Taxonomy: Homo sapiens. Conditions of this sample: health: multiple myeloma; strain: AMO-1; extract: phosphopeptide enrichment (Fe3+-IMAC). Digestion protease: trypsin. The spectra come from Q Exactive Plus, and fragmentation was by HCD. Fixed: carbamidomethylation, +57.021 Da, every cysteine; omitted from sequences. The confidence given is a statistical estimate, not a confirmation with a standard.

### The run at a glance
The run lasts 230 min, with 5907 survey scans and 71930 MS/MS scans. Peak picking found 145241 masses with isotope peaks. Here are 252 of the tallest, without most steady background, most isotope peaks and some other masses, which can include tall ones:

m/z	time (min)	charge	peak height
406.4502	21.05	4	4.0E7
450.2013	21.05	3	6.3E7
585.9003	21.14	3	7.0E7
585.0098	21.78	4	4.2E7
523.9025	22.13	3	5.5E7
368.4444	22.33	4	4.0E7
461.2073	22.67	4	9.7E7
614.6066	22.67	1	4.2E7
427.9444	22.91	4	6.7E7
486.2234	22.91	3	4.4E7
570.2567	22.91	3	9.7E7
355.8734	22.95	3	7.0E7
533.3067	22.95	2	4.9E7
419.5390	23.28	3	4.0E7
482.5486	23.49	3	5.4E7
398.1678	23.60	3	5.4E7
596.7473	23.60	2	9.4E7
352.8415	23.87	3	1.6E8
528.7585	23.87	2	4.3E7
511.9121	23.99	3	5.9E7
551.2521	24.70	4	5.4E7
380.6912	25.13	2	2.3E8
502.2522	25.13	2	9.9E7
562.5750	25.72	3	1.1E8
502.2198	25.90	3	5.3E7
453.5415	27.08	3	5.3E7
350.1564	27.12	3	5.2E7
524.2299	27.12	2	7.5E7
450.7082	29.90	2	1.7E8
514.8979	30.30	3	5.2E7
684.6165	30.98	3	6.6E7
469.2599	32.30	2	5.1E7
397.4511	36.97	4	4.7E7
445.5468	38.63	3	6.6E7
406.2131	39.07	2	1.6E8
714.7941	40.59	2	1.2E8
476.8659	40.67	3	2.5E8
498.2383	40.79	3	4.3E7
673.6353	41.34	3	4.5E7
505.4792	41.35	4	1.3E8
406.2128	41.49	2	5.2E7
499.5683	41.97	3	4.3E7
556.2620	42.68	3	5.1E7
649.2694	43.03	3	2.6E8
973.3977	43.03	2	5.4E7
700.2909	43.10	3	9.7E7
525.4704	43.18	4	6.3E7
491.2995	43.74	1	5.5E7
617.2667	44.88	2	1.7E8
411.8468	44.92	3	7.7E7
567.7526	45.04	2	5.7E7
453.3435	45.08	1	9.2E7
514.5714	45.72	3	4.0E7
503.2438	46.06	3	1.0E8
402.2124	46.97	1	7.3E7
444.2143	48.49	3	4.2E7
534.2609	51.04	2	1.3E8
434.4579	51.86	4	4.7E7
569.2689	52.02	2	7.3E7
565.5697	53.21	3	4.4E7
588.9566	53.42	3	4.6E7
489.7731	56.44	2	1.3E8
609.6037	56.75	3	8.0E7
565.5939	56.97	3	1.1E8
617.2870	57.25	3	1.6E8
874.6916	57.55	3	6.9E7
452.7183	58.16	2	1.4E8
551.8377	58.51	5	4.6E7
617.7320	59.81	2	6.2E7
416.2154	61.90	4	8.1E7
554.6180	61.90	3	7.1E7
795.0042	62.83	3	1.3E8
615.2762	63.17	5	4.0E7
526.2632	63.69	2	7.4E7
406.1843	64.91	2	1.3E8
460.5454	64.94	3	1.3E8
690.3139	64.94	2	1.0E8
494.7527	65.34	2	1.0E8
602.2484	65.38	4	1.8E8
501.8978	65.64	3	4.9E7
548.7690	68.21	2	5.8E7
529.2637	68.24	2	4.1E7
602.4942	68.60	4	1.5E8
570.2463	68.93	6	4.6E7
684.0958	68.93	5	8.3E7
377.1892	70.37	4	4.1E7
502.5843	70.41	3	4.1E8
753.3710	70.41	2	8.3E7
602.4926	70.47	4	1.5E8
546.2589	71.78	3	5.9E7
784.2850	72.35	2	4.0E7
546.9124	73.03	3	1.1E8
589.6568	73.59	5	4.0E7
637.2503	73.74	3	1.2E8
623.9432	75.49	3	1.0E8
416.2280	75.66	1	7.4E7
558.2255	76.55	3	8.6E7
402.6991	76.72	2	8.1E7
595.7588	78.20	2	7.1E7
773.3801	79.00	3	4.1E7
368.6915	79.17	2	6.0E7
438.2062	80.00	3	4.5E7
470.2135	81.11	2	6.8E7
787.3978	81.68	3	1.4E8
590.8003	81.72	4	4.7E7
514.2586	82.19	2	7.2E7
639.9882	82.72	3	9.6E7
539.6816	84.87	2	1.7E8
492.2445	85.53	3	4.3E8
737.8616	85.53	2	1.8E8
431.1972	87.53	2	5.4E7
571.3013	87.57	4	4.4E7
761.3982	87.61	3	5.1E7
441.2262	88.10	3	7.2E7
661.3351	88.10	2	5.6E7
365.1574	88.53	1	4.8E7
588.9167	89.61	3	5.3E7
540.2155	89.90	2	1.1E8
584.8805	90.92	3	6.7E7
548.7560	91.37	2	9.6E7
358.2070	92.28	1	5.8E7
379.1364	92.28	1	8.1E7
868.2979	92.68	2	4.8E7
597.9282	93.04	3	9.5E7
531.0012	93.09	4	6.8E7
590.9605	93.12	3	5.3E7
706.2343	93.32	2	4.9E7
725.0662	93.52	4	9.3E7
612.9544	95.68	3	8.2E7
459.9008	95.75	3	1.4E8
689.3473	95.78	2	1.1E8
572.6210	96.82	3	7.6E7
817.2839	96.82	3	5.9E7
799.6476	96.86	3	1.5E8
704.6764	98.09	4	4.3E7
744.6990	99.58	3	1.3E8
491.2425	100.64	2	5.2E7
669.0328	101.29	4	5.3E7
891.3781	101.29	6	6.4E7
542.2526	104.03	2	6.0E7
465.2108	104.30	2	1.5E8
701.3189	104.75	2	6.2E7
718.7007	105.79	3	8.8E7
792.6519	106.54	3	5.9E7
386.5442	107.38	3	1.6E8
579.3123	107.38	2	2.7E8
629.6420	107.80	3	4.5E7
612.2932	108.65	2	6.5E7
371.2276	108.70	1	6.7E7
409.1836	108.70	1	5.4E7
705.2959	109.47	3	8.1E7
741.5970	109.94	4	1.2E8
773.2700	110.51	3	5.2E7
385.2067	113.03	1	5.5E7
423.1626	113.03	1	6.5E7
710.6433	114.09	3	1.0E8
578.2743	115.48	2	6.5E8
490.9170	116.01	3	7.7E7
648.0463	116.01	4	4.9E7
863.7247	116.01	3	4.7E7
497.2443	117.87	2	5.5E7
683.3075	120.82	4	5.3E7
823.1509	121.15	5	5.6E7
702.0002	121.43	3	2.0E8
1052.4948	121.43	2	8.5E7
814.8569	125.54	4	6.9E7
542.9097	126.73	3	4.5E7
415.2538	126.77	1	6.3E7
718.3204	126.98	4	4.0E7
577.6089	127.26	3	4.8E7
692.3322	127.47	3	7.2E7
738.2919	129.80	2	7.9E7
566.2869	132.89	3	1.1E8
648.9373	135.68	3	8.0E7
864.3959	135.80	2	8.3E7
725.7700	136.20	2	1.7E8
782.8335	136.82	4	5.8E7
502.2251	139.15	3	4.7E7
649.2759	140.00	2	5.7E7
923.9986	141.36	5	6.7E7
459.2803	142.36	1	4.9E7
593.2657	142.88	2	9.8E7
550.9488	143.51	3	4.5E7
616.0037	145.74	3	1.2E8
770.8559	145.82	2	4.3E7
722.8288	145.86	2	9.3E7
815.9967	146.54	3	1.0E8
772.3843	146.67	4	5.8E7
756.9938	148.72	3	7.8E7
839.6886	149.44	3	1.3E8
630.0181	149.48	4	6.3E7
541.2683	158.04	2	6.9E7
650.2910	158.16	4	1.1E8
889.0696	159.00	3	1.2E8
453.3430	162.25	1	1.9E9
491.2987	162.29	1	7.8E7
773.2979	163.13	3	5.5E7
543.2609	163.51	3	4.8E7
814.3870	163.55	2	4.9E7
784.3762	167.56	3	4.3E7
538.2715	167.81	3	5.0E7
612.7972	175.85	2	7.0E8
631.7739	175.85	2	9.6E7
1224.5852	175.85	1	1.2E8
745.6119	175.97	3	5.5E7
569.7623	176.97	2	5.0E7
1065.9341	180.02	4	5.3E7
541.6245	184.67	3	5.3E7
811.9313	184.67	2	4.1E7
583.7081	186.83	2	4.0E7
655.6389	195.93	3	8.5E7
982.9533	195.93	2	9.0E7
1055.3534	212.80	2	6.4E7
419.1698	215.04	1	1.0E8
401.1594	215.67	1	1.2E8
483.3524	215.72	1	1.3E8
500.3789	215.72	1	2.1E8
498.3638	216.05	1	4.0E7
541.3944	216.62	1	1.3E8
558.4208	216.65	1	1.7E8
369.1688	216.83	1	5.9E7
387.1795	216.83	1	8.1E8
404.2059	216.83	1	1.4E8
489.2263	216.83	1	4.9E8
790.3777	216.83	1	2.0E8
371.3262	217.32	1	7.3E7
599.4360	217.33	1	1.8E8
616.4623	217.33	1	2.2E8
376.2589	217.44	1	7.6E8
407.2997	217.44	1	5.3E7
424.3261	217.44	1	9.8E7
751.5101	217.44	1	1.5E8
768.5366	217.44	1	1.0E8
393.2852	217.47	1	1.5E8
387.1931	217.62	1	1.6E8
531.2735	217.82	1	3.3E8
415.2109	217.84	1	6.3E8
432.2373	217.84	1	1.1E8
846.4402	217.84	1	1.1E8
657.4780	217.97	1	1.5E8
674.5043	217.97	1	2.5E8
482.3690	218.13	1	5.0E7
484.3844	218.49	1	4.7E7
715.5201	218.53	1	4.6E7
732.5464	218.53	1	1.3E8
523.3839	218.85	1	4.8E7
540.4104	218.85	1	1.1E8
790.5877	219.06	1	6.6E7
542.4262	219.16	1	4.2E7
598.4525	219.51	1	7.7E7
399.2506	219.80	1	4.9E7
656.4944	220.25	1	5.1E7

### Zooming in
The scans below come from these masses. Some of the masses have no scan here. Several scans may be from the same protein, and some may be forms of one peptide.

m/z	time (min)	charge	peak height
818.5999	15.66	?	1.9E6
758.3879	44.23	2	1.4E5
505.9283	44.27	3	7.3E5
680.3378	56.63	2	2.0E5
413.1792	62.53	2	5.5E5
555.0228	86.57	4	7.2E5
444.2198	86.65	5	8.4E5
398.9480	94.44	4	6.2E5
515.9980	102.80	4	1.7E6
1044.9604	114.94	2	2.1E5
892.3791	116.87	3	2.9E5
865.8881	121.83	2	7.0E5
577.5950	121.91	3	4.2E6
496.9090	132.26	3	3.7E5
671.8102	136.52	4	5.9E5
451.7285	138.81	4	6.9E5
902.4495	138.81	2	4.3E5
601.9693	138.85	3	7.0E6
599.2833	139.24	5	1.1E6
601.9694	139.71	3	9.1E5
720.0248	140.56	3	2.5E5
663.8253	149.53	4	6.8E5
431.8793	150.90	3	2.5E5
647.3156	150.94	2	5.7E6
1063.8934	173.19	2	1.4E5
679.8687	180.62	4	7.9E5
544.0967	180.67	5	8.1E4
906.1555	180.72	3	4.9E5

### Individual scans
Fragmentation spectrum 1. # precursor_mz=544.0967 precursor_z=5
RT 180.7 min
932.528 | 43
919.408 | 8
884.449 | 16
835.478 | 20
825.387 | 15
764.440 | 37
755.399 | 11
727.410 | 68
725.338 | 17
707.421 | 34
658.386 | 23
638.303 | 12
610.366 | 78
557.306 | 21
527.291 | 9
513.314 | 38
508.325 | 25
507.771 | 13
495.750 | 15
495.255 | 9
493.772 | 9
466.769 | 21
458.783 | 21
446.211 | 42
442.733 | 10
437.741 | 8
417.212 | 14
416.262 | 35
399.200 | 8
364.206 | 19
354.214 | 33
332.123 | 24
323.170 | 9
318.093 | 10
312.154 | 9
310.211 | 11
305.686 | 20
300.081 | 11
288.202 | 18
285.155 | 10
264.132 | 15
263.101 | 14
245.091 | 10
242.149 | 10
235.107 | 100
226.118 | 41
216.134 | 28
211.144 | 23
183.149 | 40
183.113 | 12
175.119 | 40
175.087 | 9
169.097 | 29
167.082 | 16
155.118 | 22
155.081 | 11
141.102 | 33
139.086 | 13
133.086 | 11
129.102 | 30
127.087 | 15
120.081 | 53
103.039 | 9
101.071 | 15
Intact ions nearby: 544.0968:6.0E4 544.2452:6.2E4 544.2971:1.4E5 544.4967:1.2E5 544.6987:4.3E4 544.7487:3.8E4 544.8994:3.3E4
Assigned peaks:
- y1 +R, 175.119
- y2 +I, 288.202
- y3 +Q, 416.262
- y4 +P, 513.314
- y5 +P, 610.366
- y5(2+), 305.686
- y6 +P, 707.421
- y6(2+), 354.214
- y7 +G, 764.440
- y8 +A, 835.478
- y9 +P, 932.528
- y9(2+), 466.769
- b2 +SK, 216.134
- b9(2+), 507.771
- b10(2+) +V, 557.306
- b3-98, 285.155
- b9-98(2+), 458.783
- b16-17(2+), 884.449
- internal PAG, 226.118
- internal DDS-18, 300.081
- internal VPI, 310.211
- internal DDS, 318.093
- internal PPQ, 323.170
- immonium Q, 101.071
Peptide call: SKS(ph)PPKVPIVIQDDSLPAGPPPQIR [fairly confident] or S(ph)KSPPKVPIVIQDDSLPAGPPPQIR [doubtful]
Protein: SUZ RNA-binding domain-containing (SZRD1, Q7Z422)

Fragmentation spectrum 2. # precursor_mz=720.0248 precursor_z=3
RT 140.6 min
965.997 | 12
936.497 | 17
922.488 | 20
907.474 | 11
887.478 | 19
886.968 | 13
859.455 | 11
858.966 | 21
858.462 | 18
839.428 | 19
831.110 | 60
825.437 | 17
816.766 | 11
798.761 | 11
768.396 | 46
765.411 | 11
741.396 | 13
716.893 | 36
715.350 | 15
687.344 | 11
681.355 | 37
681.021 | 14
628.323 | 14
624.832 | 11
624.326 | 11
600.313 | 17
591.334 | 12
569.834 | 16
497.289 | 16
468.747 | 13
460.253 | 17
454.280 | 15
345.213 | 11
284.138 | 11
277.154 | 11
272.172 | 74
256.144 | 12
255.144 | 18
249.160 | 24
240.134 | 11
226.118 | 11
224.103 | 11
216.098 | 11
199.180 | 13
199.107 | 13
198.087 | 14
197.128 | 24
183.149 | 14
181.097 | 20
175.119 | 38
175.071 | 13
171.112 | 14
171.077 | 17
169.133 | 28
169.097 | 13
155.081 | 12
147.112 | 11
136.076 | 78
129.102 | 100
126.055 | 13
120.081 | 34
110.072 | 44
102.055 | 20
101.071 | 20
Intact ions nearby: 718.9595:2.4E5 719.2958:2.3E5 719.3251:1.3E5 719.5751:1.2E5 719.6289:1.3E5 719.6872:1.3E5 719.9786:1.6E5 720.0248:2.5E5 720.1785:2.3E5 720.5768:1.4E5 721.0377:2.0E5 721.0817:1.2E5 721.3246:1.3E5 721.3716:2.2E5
Assigned peaks:
- y1 +R, 175.119
- y2 +P, 272.172
- y6, 628.323
- y7 +S, 715.350
- b2 +QS, 216.098
- y2-17, 255.144
- y14-98(2+), 716.893
- y16-98(2+), 858.462
- y17-98(2+), 886.968
- y18-98(2+), 922.488
- b2-18, 198.087
- a1, 101.071
- internal AGP, 226.118
- y16-98(2+) M+1, 858.966
- y17-98(2+) M+1, 887.478
Peptide call: QSAGPWPRPKGS(ph)LSMGPAPR picked at isotope +1 [leaning]
Protein: RAS protein activator like-3 (RASAL3, Q86YV0), if the peptide is right

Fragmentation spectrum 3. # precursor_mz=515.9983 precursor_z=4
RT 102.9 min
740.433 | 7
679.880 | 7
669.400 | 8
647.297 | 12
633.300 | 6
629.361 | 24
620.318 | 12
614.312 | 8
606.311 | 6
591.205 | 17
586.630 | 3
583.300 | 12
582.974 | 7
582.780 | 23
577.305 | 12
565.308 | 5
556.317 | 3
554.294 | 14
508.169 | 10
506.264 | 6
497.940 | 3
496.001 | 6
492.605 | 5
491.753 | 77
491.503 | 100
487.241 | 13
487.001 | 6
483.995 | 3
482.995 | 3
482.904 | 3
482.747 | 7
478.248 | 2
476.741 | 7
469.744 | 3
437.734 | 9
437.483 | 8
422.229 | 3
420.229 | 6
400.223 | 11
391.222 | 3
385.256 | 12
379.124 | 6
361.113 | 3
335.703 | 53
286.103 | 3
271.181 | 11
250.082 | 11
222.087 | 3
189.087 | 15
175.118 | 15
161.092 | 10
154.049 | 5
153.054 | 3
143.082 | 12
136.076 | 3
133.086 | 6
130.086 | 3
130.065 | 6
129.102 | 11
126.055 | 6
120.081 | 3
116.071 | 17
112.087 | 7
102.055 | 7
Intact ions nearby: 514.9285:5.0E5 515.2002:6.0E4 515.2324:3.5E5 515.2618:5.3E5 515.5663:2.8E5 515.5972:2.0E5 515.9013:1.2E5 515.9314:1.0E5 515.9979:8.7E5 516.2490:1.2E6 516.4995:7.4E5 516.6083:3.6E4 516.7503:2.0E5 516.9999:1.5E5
Assigned peaks:
- y1 +R, 175.118
- y3 +PL, 385.256
- y4(2+) +R, 271.181
- y5(2+) +E, 335.703
- y6(2+) +E, 400.223
- y8(2+) +PD, 506.264
- y10(3+) +PR, 422.229
- y12(3+) +AR, 497.940
- y13(4+) +W, 420.229
- y6-18(2+), 391.222
- b3-98, 286.103
- b8-98(2+), 476.741
- b10-98(2+), 582.780
- b11-98(2+), 647.297
- p-98(4+), 491.503
- immonium E, 102.055
- immonium R-17, 112.087
- p-98(4+) M+1, 491.753
Peptide call: S(ph)ESWARPRPDEERPLR [leaning] or SES(ph)WARPRPDEERPLR [doubtful]
Protein: RAS protein activator like-3 (RASAL3, Q86YV0)

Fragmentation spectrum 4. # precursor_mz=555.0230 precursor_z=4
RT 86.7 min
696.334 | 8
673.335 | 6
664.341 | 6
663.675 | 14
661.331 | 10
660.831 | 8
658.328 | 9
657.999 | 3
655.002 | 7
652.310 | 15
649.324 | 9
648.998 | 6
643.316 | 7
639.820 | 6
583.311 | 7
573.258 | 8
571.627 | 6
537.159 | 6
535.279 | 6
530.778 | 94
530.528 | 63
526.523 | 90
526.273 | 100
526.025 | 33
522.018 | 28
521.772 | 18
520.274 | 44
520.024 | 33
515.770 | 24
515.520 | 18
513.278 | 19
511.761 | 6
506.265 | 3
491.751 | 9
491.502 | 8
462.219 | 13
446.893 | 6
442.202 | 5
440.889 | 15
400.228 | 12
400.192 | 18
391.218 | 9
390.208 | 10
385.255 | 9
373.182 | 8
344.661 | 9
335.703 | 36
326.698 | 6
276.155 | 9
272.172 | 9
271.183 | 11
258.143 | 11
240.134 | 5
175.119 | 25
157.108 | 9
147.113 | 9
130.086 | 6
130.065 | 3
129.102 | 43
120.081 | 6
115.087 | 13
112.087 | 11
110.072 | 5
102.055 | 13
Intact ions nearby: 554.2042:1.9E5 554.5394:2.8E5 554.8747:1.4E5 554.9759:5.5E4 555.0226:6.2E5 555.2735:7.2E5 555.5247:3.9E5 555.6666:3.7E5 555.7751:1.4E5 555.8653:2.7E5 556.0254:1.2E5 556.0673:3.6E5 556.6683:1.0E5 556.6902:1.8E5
Assigned peaks:
- y1 +R, 175.119
- y3 +PL, 385.255
- y4(2+) +R, 271.183
- y5(2+) +E, 335.703
- y6(2+) +E, 400.228
- y8(2+) +PD, 506.265
- b3 +RSE, 373.182
- b10(2+), 652.310
- y1-18, 157.108
- y5-18(2+), 326.698
- y6-18(2+), 391.218
- b4-98, 442.202
- b11-98(2+), 660.831
- p-98(4+), 530.528
- immonium E, 102.055
- immonium R-17, 112.087
- p-98(4+) M+1, 530.778
- b11-98(2+) M+1, 661.331
Peptide call: RSES(ph)WARPRPDEERPLR [fairly confident] or RS(ph)ESWARPRPDEERPLR [doubtful]
Protein: RAS protein activator like-3 (RASAL3, Q86YV0)

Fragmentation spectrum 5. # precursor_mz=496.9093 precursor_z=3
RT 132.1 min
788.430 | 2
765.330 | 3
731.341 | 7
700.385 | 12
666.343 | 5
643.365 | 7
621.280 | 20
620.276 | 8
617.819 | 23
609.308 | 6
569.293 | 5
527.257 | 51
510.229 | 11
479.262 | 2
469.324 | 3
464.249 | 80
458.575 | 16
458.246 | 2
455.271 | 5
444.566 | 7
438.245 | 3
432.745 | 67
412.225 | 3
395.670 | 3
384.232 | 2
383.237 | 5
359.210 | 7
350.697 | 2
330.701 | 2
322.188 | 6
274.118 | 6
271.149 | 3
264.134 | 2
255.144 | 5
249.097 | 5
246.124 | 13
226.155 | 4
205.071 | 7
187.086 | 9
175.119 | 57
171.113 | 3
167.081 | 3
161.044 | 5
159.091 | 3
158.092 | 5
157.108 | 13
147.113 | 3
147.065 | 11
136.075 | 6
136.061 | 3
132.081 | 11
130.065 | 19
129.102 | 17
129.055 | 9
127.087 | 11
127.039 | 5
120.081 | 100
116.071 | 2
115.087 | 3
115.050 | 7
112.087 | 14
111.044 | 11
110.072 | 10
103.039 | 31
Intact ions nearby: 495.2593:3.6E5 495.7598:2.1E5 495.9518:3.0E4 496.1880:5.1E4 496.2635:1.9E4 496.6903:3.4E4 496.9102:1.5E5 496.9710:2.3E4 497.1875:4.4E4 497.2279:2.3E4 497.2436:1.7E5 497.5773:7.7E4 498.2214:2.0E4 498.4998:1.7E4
Assigned peaks:
- y1 +R, 175.119
- b4, 412.225
- b5 +D, 527.257
- b5(2+), 264.134
- b7 +FG, 731.341
- y1-18, 157.108
- y1-17, 158.092
- y5-98(2+), 330.701
- y6-98(2+), 359.210
- y7-98(2+), 432.745
- y10-98(2+), 569.293
- y11-98(2+), 617.819
- b5-17, 510.229
- a4, 384.232
- p-98(3+), 464.249
- immonium R-17, 112.087
- immonium F, 120.081
Peptide call: RPTGDFGFS(ph)LRR [confident]
Protein: Unconventional myosin-XVIIIa (MYO18A, Q92614)

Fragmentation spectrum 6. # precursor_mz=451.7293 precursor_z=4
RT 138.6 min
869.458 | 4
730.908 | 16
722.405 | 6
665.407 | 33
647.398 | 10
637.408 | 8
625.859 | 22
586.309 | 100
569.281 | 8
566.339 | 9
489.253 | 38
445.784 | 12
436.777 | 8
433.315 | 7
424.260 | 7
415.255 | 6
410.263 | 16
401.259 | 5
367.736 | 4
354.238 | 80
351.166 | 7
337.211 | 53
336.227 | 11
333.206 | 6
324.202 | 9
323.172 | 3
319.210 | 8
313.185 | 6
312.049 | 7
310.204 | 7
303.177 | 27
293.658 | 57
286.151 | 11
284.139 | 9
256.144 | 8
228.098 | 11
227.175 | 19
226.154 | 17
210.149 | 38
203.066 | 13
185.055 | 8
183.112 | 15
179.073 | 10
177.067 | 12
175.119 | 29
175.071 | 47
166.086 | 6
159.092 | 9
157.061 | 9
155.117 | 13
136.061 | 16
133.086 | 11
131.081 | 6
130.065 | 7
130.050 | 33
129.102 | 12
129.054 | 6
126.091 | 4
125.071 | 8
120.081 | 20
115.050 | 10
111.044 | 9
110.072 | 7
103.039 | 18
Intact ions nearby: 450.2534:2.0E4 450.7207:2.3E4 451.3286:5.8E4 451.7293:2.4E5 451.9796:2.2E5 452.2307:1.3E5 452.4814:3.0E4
Assigned peaks:
- y1 +R, 175.119
- y2 +Q, 303.177
- y3 +W, 489.253
- y4 +P, 586.309
- y4(2+), 293.658
- y7 +PSV, 869.458
- y10(2+) +PRK, 625.859
- b2 +DS, 203.066
- y2-17, 286.151
- y4-17, 569.281
- b2-18, 185.055
- a2, 175.071
- internal KPS, 313.185
- internal PRKPS, 566.339
- internal PRKPSV, 665.407
- immonium W, 159.092
Peptide call: DSAS(ph)LPRKPSVPWQR [fairly confident] or DS(ph)ASLPRKPSVPWQR [doubtful]
Protein: RAS protein activator like-3 (RASAL3, Q86YV0)

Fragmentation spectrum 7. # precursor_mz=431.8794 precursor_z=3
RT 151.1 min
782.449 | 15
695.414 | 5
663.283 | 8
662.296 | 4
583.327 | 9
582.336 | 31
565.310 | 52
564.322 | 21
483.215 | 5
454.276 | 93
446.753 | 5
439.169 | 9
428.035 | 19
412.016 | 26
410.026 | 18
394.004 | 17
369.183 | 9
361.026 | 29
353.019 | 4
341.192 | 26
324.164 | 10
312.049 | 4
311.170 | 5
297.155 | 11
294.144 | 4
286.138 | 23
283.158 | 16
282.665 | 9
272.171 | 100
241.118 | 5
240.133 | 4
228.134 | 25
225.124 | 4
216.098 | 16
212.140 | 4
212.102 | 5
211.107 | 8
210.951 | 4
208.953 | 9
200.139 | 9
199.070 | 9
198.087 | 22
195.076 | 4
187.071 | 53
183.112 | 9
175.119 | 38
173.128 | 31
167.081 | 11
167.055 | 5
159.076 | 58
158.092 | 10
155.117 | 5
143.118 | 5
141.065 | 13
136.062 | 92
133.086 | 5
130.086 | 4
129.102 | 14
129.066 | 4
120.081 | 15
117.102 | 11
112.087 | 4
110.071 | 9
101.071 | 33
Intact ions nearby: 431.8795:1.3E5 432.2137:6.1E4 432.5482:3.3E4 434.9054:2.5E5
Assigned peaks:
- y1 +R, 175.119
- y2 +P, 272.171
- y3 +S(ph), 439.169
- b2 +DA, 187.071
- b3 +V, 286.138
- y1-17, 158.092
- y3-98, 341.192
- y4-98, 454.276
- y5-98, 582.336
- y5-18, 662.296
- y5-17, 663.283
- y6-98, 695.414
- y7-98, 782.449
- b5-18, 483.215
- a2, 159.076
- internal QS-18, 198.087
- internal VQ-28, 200.139
- internal QS, 216.098
- internal VQ, 228.134
- immonium Q, 101.071
- immonium R-17, 112.087
Peptide call: DAVQSLQLS(ph)PR [confident]
Protein: RAS protein activator like-3 (RASAL3, Q86YV0)

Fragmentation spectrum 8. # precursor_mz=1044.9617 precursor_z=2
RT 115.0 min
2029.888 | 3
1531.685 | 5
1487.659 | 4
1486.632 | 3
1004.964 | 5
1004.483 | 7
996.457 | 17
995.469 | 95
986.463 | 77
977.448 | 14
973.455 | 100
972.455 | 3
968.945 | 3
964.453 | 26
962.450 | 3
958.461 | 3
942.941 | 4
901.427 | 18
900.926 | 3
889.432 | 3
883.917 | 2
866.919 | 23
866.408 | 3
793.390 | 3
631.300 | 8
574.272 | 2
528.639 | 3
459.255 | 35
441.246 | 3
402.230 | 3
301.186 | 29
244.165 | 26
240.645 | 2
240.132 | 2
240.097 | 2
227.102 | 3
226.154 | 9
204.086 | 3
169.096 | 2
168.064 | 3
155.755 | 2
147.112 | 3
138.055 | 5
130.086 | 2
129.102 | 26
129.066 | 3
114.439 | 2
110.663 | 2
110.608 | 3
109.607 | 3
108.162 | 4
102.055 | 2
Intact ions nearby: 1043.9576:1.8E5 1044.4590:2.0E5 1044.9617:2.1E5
Assigned peaks:
- y1 +K, 147.112
- y2 +P, 244.165
- y3 +G, 301.186
- y4 +T, 402.230
- y5 +G, 459.255
- y6 +D, 574.272
- y7 +G, 631.300
- y17(2+), 866.408
- y1-18, 129.102
- y1-17, 130.086
- y2-18, 226.154
- y5-18, 441.246
- y18-98(2+), 900.926
- b9-98, 972.455
- immonium E, 102.055
- y18-98(2+) M+1, 901.427
- b9-98 M+1, 973.455
Peptide call: STS(ph)FRQGPEESGLGDGTGPK picked at isotope +2 [leaning] or STSFRQGPEES(ph)GLGDGTGPK picked at isotope +2 [doubtful] or S(ph)TSFRQGPEESGLGDGTGPK picked at isotope +2 [doubtful]
Protein: Unconventional myosin-XVIIIa (MYO18A, Q92614)

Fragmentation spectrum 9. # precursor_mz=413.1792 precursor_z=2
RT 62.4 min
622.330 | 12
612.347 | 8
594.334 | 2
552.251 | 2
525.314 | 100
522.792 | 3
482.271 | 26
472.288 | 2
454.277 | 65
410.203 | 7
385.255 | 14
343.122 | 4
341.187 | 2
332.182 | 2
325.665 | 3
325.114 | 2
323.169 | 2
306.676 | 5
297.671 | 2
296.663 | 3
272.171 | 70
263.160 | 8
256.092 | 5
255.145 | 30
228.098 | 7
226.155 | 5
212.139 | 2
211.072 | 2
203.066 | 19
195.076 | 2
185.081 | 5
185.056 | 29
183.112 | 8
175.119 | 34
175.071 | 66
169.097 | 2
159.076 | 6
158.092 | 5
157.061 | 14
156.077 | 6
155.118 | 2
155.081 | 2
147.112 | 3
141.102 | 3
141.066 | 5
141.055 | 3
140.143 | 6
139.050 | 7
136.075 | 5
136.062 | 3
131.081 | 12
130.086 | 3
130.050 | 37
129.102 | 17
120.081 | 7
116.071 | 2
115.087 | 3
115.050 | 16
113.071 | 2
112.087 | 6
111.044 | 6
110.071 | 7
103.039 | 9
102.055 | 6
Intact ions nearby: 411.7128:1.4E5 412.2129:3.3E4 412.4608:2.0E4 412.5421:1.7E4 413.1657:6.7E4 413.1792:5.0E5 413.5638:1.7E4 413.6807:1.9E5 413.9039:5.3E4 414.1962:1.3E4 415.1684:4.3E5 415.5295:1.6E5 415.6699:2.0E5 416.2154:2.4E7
Assigned peaks:
- y1 +R, 175.119
- y2 +P, 272.171
- y3 +L, 385.255
- y4 +S(ph), 552.251
- b2 +DS, 203.066
- y1-17, 158.092
- y2-17, 255.145
- y4-98, 454.277
- y5-98, 525.314
- y5-98(2+), 263.160
- y6-98, 612.347
- y6-98(2+), 306.676
- b2-18, 185.056
- b3-18, 256.092
- b4-98, 343.122
- a2, 175.071
- internal SA-28, 131.081
- internal SA-18, 141.066
- internal SA, 159.076
- immonium R-17, 112.087
Peptide call: DSAS(ph)LPR [confident]
Protein: RAS protein activator like-3 (RASAL3, Q86YV0) (or a close relative)

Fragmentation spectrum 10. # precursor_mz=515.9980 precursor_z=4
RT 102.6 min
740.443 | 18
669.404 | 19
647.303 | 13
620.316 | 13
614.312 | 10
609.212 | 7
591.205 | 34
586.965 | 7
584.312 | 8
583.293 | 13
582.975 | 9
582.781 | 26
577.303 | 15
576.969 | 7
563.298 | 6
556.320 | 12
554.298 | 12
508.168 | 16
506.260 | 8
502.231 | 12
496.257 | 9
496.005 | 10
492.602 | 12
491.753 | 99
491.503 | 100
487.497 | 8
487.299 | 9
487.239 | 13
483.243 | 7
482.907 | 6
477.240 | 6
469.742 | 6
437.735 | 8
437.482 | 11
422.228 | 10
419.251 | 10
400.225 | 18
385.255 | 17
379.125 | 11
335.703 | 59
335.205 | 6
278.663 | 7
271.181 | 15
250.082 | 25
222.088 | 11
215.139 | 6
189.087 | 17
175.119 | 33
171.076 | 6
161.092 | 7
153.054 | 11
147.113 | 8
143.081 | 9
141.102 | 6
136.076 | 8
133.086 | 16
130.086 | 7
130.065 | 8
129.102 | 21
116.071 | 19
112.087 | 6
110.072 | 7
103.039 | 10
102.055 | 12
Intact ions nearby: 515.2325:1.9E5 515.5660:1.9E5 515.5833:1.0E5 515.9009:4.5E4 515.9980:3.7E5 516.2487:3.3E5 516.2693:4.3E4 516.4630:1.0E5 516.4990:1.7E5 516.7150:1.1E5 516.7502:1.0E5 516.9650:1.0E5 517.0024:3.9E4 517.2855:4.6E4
Compared with scan 4, this peptide measures about 156.10 Da lighter. Shared peaks include that scan's y1, y3, y4(2+), y5(2+), y6(2+) and y8(2+).
Assigned peaks:
- y1 +R, 175.119
- y3 +PL, 385.255
- y4(2+) +R, 271.181
- y5(2+) +E, 335.703
- y6(2+) +E, 400.225
- y8(2+) +PD, 506.260
- y9(2+) +R, 584.312
- y10(3+) +P, 422.228
- b10-98(2+), 582.781
- b11-98(2+), 647.303
- p-98(4+), 491.503
- immonium E, 102.055
- immonium R-17, 112.087
- p-98(4+) M+1, 491.753
Peptide call: S(ph)ESWARPRPDEERPLR [tentative] or SES(ph)WARPRPDEERPLR [doubtful]
Protein: RAS protein activator like-3 (RASAL3, Q86YV0)

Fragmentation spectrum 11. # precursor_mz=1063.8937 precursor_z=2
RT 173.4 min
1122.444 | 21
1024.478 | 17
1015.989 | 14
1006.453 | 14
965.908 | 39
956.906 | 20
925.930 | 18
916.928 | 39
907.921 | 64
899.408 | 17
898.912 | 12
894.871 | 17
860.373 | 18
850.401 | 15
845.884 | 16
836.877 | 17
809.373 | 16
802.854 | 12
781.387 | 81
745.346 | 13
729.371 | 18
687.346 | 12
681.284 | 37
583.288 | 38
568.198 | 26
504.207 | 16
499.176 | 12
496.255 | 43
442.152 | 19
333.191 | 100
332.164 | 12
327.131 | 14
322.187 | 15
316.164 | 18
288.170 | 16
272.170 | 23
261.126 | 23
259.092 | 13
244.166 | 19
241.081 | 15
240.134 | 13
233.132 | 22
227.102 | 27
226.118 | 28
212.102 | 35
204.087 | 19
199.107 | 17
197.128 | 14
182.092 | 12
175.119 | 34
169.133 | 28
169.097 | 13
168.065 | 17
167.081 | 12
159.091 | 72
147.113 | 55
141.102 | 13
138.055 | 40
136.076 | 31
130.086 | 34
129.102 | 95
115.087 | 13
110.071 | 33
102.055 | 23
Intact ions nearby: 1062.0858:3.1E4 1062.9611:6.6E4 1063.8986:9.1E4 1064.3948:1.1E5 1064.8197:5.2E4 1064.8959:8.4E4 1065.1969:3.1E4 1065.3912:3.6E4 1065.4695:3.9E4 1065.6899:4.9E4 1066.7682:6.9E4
Assigned peaks:
- y1 +K, 147.113
- y2 +W, 333.191
- y3 +Y, 496.255
- y4 +S, 583.288
- y6 +PT, 781.387
- y9 +SSS(ph), 1122.444
- y1-18, 129.102
- y1-17, 130.086
- y2-17, 316.164
- y7-98, 850.401
- y9-98, 1024.478
- y13-98(2+), 745.346
- y14-98(2+), 802.854
- y15-98(2+), 860.373
- b3-98, 212.102
- b4-98, 327.131
- b5-98, 442.152
- b6-98, 499.176
- a2, 115.087
- immonium Y, 136.076
- immonium W, 159.091
Peptide call: AAS(ph)DDGS(ph)LKSSS(ph)PTSYWK [leaning] or AAS(ph)DDGS(ph)LKS(ph)SSPTSYWK [doubtful] or AAS(ph)DDGS(ph)LKSS(ph)SPTSYWK [doubtful]
Protein: Unconventional myosin-XVIIIa (MYO18A, Q92614)

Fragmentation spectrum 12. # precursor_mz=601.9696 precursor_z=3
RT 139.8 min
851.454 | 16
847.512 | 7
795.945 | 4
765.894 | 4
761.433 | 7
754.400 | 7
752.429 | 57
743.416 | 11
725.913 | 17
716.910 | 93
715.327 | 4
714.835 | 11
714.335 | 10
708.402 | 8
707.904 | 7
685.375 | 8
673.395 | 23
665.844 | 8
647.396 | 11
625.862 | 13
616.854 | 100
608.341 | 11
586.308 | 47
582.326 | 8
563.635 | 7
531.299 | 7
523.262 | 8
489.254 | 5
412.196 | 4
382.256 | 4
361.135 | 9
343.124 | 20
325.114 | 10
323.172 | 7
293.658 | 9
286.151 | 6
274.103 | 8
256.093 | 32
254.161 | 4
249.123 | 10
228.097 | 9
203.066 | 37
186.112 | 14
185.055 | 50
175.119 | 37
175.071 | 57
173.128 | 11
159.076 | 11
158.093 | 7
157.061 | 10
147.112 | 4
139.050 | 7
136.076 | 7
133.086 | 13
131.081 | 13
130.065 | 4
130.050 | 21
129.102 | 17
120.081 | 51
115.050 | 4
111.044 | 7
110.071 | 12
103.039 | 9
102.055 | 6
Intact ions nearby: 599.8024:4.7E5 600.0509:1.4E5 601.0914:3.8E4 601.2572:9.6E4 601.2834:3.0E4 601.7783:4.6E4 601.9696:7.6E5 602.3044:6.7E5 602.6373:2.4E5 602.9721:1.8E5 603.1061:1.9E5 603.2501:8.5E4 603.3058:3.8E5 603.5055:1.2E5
Same neutral mass as scan 6, at another charge. A modification may sit on another residue here, which would move the fragments between the two sites. Recurring here: that scan's b2, y1, y3, y4 and y4(2+).
Assigned peaks:
- y1 +R, 175.119
- y3 +WQ, 489.254
- y4 +P, 586.308
- y4(2+), 293.658
- y5 +V, 685.375
- y10(2+), 665.844
- y12(2+) +SL, 765.894
- b2 +DS, 203.066
- b3 +A, 274.103
- b4 +S, 361.135
- y1-17, 158.093
- y2-17, 286.151
- y6-98, 754.400
- y7-98, 851.454
- y10-98(2+), 616.854
- y11-98(2+), 673.395
- y12-98(2+), 716.910
- y13-98(2+), 752.429
- y14-98(2+), 795.945
- b2-18, 185.055
- b3-18, 256.093
- b4-18, 343.124
- a2, 175.071
- internal SA-28, 131.081
- internal SA, 159.076
- internal PR, 254.161
- internal PRK, 382.256
- internal PWQ, 412.196
Peptide call: DSASLPRKPS(ph)VPWQR [confident]
Protein: RAS protein activator like-3 (RASAL3, Q86YV0)

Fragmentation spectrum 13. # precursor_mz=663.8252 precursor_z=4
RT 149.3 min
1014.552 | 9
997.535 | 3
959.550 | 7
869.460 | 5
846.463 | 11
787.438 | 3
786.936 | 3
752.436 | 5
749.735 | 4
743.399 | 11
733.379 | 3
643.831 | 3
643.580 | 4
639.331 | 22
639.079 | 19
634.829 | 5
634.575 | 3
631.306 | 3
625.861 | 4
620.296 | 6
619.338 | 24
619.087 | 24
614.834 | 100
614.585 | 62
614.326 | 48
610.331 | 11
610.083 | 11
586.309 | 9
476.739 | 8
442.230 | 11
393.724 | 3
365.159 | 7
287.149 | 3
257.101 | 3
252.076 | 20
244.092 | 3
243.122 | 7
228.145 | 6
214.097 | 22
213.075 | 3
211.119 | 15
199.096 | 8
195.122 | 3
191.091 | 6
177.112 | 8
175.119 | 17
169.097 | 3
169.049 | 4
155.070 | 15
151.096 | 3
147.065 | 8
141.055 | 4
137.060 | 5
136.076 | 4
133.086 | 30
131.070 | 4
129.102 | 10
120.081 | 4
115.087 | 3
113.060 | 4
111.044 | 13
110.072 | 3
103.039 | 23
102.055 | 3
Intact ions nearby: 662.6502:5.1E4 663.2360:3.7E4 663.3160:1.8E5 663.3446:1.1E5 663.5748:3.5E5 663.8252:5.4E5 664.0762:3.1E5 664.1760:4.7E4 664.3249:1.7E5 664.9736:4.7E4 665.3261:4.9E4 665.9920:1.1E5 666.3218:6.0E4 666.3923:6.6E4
Assigned peaks:
- y1 +R, 175.119
- y4 +PWQ, 586.309
- y7 +PSV, 869.460
- y10(2+) +PRK, 625.861
- b2 +AR, 228.145
- b7(2+), 442.230
- y13-98(2+), 752.436
- b2-17, 211.119
- b8-98(2+), 476.739
- p-98(4+), 639.079
- p-98(4+) M+1, 639.331
Peptide call: ARPWTRDS(ph)AS(ph)LPRKPSVPWQR picked at isotope +1 [fairly confident]
Protein: RAS protein activator like-3 (RASAL3, Q86YV0)

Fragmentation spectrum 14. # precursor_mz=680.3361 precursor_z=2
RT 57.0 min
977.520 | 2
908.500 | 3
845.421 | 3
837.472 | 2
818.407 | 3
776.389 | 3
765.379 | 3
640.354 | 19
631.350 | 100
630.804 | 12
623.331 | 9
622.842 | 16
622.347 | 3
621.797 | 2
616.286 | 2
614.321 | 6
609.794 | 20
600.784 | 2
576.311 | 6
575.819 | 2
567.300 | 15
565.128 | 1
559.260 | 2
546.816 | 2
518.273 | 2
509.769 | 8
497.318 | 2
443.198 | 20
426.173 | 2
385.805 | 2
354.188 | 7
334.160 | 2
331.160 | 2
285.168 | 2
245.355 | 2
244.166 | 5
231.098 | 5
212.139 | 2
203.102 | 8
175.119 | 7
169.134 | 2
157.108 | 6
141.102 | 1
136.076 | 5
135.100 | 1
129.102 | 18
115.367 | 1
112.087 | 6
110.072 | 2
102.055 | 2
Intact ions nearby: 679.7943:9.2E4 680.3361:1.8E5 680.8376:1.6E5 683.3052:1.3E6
Assigned peaks:
- y2 +PK, 244.166
- y4 +PR, 497.318
- y7 +GPW, 837.472
- y8 +A, 908.500
- b2 +RQ, 285.168
- y1-18, 129.102
- y9-98, 977.520
- b3-98, 354.188
- b7-98, 765.379
- b9-98(2+), 509.769
- p-98(2+), 631.350
- immonium R-17, 112.087
Peptide call: RQS(ph)AGPWPRPK [confident]
Protein: RAS protein activator like-3 (RASAL3, Q86YV0)

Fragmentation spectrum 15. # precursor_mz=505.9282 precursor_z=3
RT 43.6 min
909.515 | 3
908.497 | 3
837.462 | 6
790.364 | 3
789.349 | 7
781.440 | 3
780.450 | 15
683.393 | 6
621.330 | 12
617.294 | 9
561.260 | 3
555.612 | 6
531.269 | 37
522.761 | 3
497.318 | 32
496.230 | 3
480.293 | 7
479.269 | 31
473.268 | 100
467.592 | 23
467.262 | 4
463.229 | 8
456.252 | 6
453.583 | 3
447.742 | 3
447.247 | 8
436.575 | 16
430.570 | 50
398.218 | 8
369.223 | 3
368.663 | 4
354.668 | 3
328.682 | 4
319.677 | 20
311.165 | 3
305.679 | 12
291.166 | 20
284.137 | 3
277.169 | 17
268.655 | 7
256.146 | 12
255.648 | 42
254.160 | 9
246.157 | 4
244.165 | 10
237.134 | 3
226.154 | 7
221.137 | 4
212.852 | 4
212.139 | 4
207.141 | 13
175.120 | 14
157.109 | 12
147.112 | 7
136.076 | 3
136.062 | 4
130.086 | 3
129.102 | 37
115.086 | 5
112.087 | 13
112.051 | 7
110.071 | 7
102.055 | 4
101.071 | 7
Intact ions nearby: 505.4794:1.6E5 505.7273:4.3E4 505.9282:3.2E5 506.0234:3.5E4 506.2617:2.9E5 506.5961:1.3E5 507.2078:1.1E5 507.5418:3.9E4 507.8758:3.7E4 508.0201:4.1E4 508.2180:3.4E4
Relative to scan 14, the neutral mass is about 156.11 Da heavier. Shared peaks include scan 14's y2, y4, y7 and y8.
Assigned peaks:
- y1 +K, 147.112
- y2 +P, 244.165
- y4 +PR, 497.318
- y5 +W, 683.393
- y6 +P, 780.450
- y7 +G, 837.462
- y8 +A, 908.497
- b2(2+) +RR, 157.109
- b3(2+) +Q, 221.137
- b6(2+) +S(ph)AG, 368.663
- y1-18, 129.102
- y1-17, 130.086
- y2-18, 226.154
- y4-17, 480.293
- b4-98(2+), 255.648
- b5-98(2+), 291.166
- b6-98(2+), 319.677
- p-98(3+), 473.268
- immonium Q, 101.071
- immonium R-17, 112.087
Peptide call: RRQS(ph)AGPWPRPK [confident]
Protein: RAS protein activator like-3 (RASAL3, Q86YV0)

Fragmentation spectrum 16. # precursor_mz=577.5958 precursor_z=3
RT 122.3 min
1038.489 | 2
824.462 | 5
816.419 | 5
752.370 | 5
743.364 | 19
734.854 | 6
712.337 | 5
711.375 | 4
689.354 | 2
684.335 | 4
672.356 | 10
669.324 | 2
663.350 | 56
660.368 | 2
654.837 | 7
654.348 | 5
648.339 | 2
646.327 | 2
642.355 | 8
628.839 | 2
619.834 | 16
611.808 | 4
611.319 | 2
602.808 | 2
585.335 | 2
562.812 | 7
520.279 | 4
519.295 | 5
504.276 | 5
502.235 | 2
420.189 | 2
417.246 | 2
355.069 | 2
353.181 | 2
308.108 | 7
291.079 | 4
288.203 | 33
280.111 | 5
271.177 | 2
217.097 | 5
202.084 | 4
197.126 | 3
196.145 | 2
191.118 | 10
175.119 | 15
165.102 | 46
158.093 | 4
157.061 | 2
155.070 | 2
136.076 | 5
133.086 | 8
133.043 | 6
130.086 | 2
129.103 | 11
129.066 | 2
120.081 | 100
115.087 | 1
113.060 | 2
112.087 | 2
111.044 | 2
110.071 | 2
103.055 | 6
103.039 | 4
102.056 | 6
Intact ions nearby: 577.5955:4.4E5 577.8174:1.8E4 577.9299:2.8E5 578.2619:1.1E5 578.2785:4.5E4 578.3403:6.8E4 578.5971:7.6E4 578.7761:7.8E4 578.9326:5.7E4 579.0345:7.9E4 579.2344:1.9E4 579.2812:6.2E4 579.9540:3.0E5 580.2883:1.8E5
Assigned peaks:
- y1 +R, 175.119
- y2 +L, 288.203
- y3 +E, 417.246
- y5 +PA, 585.335
- y6 +G, 642.355
- y13(2+), 712.337
- b2 +FC, 308.108
- y1-17, 158.093
- y2-17, 271.177
- y7-98, 711.375
- y8-98, 824.462
- y10-98(2+), 519.295
- y11-98(2+), 562.812
- y12-98(2+), 619.834
- y13-98(2+), 663.350
- y14-98(2+), 743.364
- a2, 280.111
- internal SN, 202.084
- immonium E, 102.056
- immonium R-17, 112.087
- immonium F, 120.081
- immonium C(cam), 133.043
Peptide call: FCSNSGRLS(ph)GPAELR [confident]
Protein: Melanoma inhibitory activity protein 2 (MIA2, Q96PC5)

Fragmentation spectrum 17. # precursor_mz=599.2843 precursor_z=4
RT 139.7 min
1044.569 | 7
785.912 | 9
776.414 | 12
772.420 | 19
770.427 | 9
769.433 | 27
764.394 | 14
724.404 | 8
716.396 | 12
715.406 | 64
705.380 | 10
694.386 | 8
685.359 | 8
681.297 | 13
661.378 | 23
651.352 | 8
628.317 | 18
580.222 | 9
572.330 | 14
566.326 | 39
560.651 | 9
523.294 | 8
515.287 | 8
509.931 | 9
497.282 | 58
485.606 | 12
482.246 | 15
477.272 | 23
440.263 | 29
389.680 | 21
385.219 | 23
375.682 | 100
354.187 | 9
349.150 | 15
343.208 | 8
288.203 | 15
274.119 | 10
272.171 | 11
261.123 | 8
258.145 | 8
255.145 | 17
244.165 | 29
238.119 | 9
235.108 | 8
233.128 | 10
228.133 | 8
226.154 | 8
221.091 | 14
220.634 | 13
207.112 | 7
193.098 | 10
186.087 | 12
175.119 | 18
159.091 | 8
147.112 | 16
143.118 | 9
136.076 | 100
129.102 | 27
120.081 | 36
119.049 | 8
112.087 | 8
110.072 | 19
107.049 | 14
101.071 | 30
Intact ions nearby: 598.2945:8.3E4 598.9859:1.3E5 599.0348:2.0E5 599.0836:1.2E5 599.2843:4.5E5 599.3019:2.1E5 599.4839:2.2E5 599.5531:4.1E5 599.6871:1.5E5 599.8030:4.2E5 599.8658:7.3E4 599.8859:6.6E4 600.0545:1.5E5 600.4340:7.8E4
Assigned peaks:
- y1 +R, 175.119
- y2 +P, 272.171
- y3 +A, 343.208
- y4 +P, 440.263
- y4(2+), 220.634
- y5 +G, 497.282
- y6 +M, 628.317
- b5, 580.222
- y2-17, 255.145
- b3-98, 354.187
- b5-98, 482.246
- immonium Q, 101.071
- immonium R-17, 112.087
- immonium W, 159.091
Peptide call: RQS(ph)AGPWPRPKGSLS(ph)MGPAPR picked at isotope +1 [tentative] or RQS(ph)AGPWPRPKGS(ph)LSMGPAPR picked at isotope +1 [doubtful]
Protein: RAS protein activator like-3 (RASAL3, Q86YV0)

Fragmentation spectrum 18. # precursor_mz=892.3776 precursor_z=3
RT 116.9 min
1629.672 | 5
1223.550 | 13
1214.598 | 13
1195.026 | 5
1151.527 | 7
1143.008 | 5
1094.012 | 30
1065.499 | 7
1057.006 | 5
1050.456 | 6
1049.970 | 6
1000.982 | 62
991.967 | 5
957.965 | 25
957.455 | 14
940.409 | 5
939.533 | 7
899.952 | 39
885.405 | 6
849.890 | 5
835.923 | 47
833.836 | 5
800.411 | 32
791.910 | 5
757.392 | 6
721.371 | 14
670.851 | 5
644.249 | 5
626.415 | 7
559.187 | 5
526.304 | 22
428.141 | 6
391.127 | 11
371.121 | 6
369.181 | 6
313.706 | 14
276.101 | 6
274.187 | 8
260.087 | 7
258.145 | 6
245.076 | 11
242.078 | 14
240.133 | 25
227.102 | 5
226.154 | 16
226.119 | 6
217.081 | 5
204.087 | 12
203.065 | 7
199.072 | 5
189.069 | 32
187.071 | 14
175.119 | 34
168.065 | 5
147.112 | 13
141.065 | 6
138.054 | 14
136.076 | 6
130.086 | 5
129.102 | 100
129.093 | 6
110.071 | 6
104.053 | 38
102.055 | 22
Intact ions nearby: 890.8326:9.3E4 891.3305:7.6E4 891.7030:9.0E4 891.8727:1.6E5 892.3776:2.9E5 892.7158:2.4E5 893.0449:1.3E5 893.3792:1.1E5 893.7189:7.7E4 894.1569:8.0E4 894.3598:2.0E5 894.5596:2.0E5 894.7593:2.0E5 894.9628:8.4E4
Assigned peaks:
- y1 +R, 175.119
- y2 +V, 274.187
- y5 +PVR, 626.415
- y5(2+), 313.706
- y19(2+), 1049.970
- y21(2+) +GE, 1143.008
- b2 +MG, 189.069
- b3 +S, 276.101
- b4 +D, 391.127
- y9-98(2+), 526.304
- y12-98(2+), 670.851
- y13-98(2+), 721.371
- y15-98(2+), 800.411
- y16-98(2+), 835.923
- y17-98(2+), 899.952
- y19-98(2+), 1000.982
- y20-98(2+), 1065.499
- y21-98(2+), 1094.012
- y22-98(2+), 1151.527
- y24-98(2+), 1223.550
- b6-18, 559.187
- internal GE, 187.071
- internal ES-18, 199.072
- internal SD, 203.065
- internal ES, 217.081
- internal GSD-18, 242.078
- internal DE, 245.076
- internal GSD, 260.087
- immonium E, 102.055
- immonium M, 104.053
Peptide call: MGSDGESDQASATSSDEVQS(ph)PVRVR [fairly confident]
Protein: Cyclin-dependent kinase 16 (CDK16, Q00536)

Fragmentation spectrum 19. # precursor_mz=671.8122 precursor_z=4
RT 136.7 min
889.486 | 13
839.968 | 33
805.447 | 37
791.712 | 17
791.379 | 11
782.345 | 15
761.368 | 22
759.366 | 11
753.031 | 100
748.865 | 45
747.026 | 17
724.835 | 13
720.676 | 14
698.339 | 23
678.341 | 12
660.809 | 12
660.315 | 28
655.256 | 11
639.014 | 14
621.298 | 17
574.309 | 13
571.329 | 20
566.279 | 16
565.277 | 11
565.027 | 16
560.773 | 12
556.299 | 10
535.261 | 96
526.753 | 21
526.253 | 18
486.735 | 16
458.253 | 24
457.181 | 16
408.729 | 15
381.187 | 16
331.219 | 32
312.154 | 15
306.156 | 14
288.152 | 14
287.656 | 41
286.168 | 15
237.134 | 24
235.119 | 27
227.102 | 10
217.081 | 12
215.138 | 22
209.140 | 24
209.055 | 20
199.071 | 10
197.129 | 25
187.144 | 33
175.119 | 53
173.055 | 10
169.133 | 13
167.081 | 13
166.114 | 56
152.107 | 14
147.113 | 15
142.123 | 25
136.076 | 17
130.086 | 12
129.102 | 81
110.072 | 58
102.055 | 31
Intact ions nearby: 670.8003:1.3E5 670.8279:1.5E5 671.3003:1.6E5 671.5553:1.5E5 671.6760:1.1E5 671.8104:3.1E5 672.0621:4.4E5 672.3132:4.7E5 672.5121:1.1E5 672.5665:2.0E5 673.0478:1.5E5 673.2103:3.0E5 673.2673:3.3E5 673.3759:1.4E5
Assigned peaks:
- y1 +R, 175.119
- y2 +R, 331.219
- y2(2+), 166.114
- y4 +QD, 574.309
- y4(2+), 287.656
- y7(2+) +PWD, 486.735
- y8(2+) +P, 535.261
- b2 +LT, 215.138
- y4-18, 556.299
- y8-18(2+), 526.253
- y8-17(2+), 526.753
- y12-98(2+), 698.339
- y13-98(2+), 748.865
- b2-18, 197.129
- b3-18, 312.154
- b15-98(2+), 759.366
- a2, 187.144
- immonium H, 110.072
Peptide call: LTDPHRAPSDTGSLS(ph)PPWDQDRR [leaning] or LTDPHRAPSDTGS(ph)LSPPWDQDRR [doubtful]
Protein: Melanoma inhibitory activity protein 2 (MIA2, Q96PC5)

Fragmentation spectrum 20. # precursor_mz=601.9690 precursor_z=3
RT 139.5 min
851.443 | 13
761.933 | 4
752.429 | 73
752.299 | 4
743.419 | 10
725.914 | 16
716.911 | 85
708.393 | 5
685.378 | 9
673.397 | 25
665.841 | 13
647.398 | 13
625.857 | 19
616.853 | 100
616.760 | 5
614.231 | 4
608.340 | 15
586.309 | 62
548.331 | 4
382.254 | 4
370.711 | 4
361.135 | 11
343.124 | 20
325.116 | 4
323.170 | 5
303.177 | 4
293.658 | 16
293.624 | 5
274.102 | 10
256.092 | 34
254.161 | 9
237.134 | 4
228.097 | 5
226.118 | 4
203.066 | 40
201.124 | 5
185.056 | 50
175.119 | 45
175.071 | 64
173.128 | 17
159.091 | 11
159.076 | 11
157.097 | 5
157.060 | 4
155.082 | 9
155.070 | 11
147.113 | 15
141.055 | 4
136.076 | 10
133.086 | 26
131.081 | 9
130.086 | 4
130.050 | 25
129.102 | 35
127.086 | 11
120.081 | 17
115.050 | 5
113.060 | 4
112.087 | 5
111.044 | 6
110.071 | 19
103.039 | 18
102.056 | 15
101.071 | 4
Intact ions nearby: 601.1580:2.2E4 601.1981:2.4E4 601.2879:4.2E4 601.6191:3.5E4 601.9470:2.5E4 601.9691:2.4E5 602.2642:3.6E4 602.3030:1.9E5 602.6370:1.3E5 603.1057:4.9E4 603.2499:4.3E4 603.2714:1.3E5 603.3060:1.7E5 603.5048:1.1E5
The same precursor as scan 12 and at about the same time. Shared peaks include that scan's b2, b3, b4, y1, y4, y4(2+), y5 and y10(2+).
Assigned peaks:
- y1 +R, 175.119
- y2 +Q, 303.177
- y4 +PW, 586.309
- y4(2+), 293.658
- y5 +V, 685.378
- y10(2+), 665.841
- b2 +DS, 203.066
- b3 +A, 274.102
- b4 +S, 361.135
- y10-98(2+), 616.853
- y11-98(2+), 673.397
- y12-98(2+), 716.911
- y13-98(2+), 752.429
- b2-18, 185.056
- b3-18, 256.092
- b4-18, 343.124
- a2, 175.071
- internal SA-28, 131.081
- internal SA, 159.076
- internal SL-28, 173.128
- internal SL, 201.124
- internal PR, 254.161
- internal PRK, 382.254
- immonium Q, 101.071
- immonium R-17, 112.087
- immonium W, 159.091
Peptide call: DSASLPRKPS(ph)VPWQR [confident]
Protein: RAS protein activator like-3 (RASAL3, Q86YV0)

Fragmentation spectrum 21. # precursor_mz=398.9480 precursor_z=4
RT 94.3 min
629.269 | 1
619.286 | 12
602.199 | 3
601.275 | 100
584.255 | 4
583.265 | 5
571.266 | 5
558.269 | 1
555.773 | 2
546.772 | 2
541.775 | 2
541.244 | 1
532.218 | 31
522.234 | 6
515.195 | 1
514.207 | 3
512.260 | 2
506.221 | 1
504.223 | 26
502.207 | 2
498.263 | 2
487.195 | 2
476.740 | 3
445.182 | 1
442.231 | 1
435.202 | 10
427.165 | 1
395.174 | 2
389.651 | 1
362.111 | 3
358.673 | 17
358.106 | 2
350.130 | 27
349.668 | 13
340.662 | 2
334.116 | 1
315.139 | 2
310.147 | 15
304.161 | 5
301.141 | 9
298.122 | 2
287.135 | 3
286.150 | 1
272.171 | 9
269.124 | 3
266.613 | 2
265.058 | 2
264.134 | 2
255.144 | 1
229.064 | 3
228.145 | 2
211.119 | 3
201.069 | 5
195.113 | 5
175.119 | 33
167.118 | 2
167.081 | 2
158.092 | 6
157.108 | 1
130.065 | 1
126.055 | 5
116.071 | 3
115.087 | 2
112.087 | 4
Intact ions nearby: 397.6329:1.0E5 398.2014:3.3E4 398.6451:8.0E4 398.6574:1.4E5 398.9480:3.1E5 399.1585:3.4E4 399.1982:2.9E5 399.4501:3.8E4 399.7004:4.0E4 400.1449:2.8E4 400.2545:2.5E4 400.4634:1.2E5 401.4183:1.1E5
Assigned peaks:
- y1 +R, 175.119
- y2 +P, 272.171
- b2 +AR, 228.145
- b7(2+), 442.231
- y1-18, 157.108
- y1-17, 158.092
- y2-17, 255.144
- b2-17, 211.119
- b8-98(2+), 476.740
- b9-98(2+), 512.260
- b10-98(2+), 555.773
- immonium R-17, 112.087
Peptide call: ARPWTRDS(ph)ASLPR [leaning] or ARPWT(ph)RDSASLPR [doubtful] or ARPWTRDSAS(ph)LPR [doubtful]
Protein: RAS protein activator like-3 (RASAL3, Q86YV0)

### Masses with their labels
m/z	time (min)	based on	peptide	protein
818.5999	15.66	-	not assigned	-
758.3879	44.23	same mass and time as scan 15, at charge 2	RRQS(ph)AGPWPRPK	RASAL3
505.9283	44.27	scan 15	RRQS(ph)AGPWPRPK	RASAL3
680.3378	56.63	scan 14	RQS(ph)AGPWPRPK	RASAL3
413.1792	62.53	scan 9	DSAS(ph)LPR	RASAL3 (or a close relative)
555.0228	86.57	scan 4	RSES(ph)WARPRPDEERPLR (site uncertain)	RASAL3
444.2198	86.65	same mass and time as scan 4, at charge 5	RSES(ph)WARPRPDEERPLR (site uncertain)	RASAL3
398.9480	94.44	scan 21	ARPWTRDS(ph)ASLPR (site uncertain)	RASAL3
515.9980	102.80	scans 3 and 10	S(ph)ESWARPRPDEERPLR (site uncertain)	RASAL3
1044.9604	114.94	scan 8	STS(ph)FRQGPEESGLGDGTGPK picked at isotope +2 (site uncertain)	MYO18A
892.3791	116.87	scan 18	MGSDGESDQASATSSDEVQS(ph)PVRVR	CDK16
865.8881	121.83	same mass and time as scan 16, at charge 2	FCSNSGRLS(ph)GPAELR	MIA2
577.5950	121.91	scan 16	FCSNSGRLS(ph)GPAELR	MIA2
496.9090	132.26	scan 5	RPTGDFGFS(ph)LRR	MYO18A
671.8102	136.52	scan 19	LTDPHRAPSDTGSLS(ph)PPWDQDRR (site uncertain)	MIA2
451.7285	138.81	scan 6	DSAS(ph)LPRKPSVPWQR (site uncertain)	RASAL3
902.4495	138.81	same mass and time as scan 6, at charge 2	DSAS(ph)LPRKPSVPWQR (site uncertain)	RASAL3
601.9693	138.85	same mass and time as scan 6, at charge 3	DSAS(ph)LPRKPSVPWQR (site uncertain)	RASAL3
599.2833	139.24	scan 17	RQS(ph)AGPWPRPKGSLS(ph)MGPAPR picked at isotope +1 (site uncertain)	RASAL3
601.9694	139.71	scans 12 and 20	DSASLPRKPS(ph)VPWQR	RASAL3
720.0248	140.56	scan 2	QSAGPWPRPKGS(ph)LSMGPAPR picked at isotope +1 (uncertain)	RASAL3, if the peptide is right
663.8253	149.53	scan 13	ARPWTRDS(ph)AS(ph)LPRKPSVPWQR picked at isotope +1	RASAL3
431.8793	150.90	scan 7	DAVQSLQLS(ph)PR	RASAL3
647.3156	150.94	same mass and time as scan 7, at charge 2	DAVQSLQLS(ph)PR	RASAL3
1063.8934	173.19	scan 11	AAS(ph)DDGS(ph)LKSSS(ph)PTSYWK (site uncertain)	MYO18A
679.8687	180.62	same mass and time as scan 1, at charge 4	SKS(ph)PPKVPIVIQDDSLPAGPPPQIR (site uncertain)	SZRD1
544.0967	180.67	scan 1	SKS(ph)PPKVPIVIQDDSLPAGPPPQIR (site uncertain)	SZRD1
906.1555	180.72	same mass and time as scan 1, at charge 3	SKS(ph)PPKVPIVIQDDSLPAGPPPQIR (site uncertain)	SZRD1

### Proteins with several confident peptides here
- Scans 3, 4, 6, 7, 9, 10, 12, 13, 14, 15, 17, 20 and 21: 10 peptides of RAS protein activator like-3 (RASAL3, Q86YV0). These scans cover residues 793-809, 828-870 and 980-990 of its 1011 residues. 1 of the peptides could also come from a close relative. Scan 2 may belong here too.
- Scans 5, 8 and 11: 3 peptides of Unconventional myosin-XVIIIa (MYO18A, Q92614). These scans cover residues 226-237, 726-745 and 1996-2013 of its 2054 residues.
- Scans 16 and 19: 2 peptides of Melanoma inhibitory activity protein 2 (MIA2, Q96PC5). These scans cover residues 1190-1212 and 1235-1249 of its 1412 residues.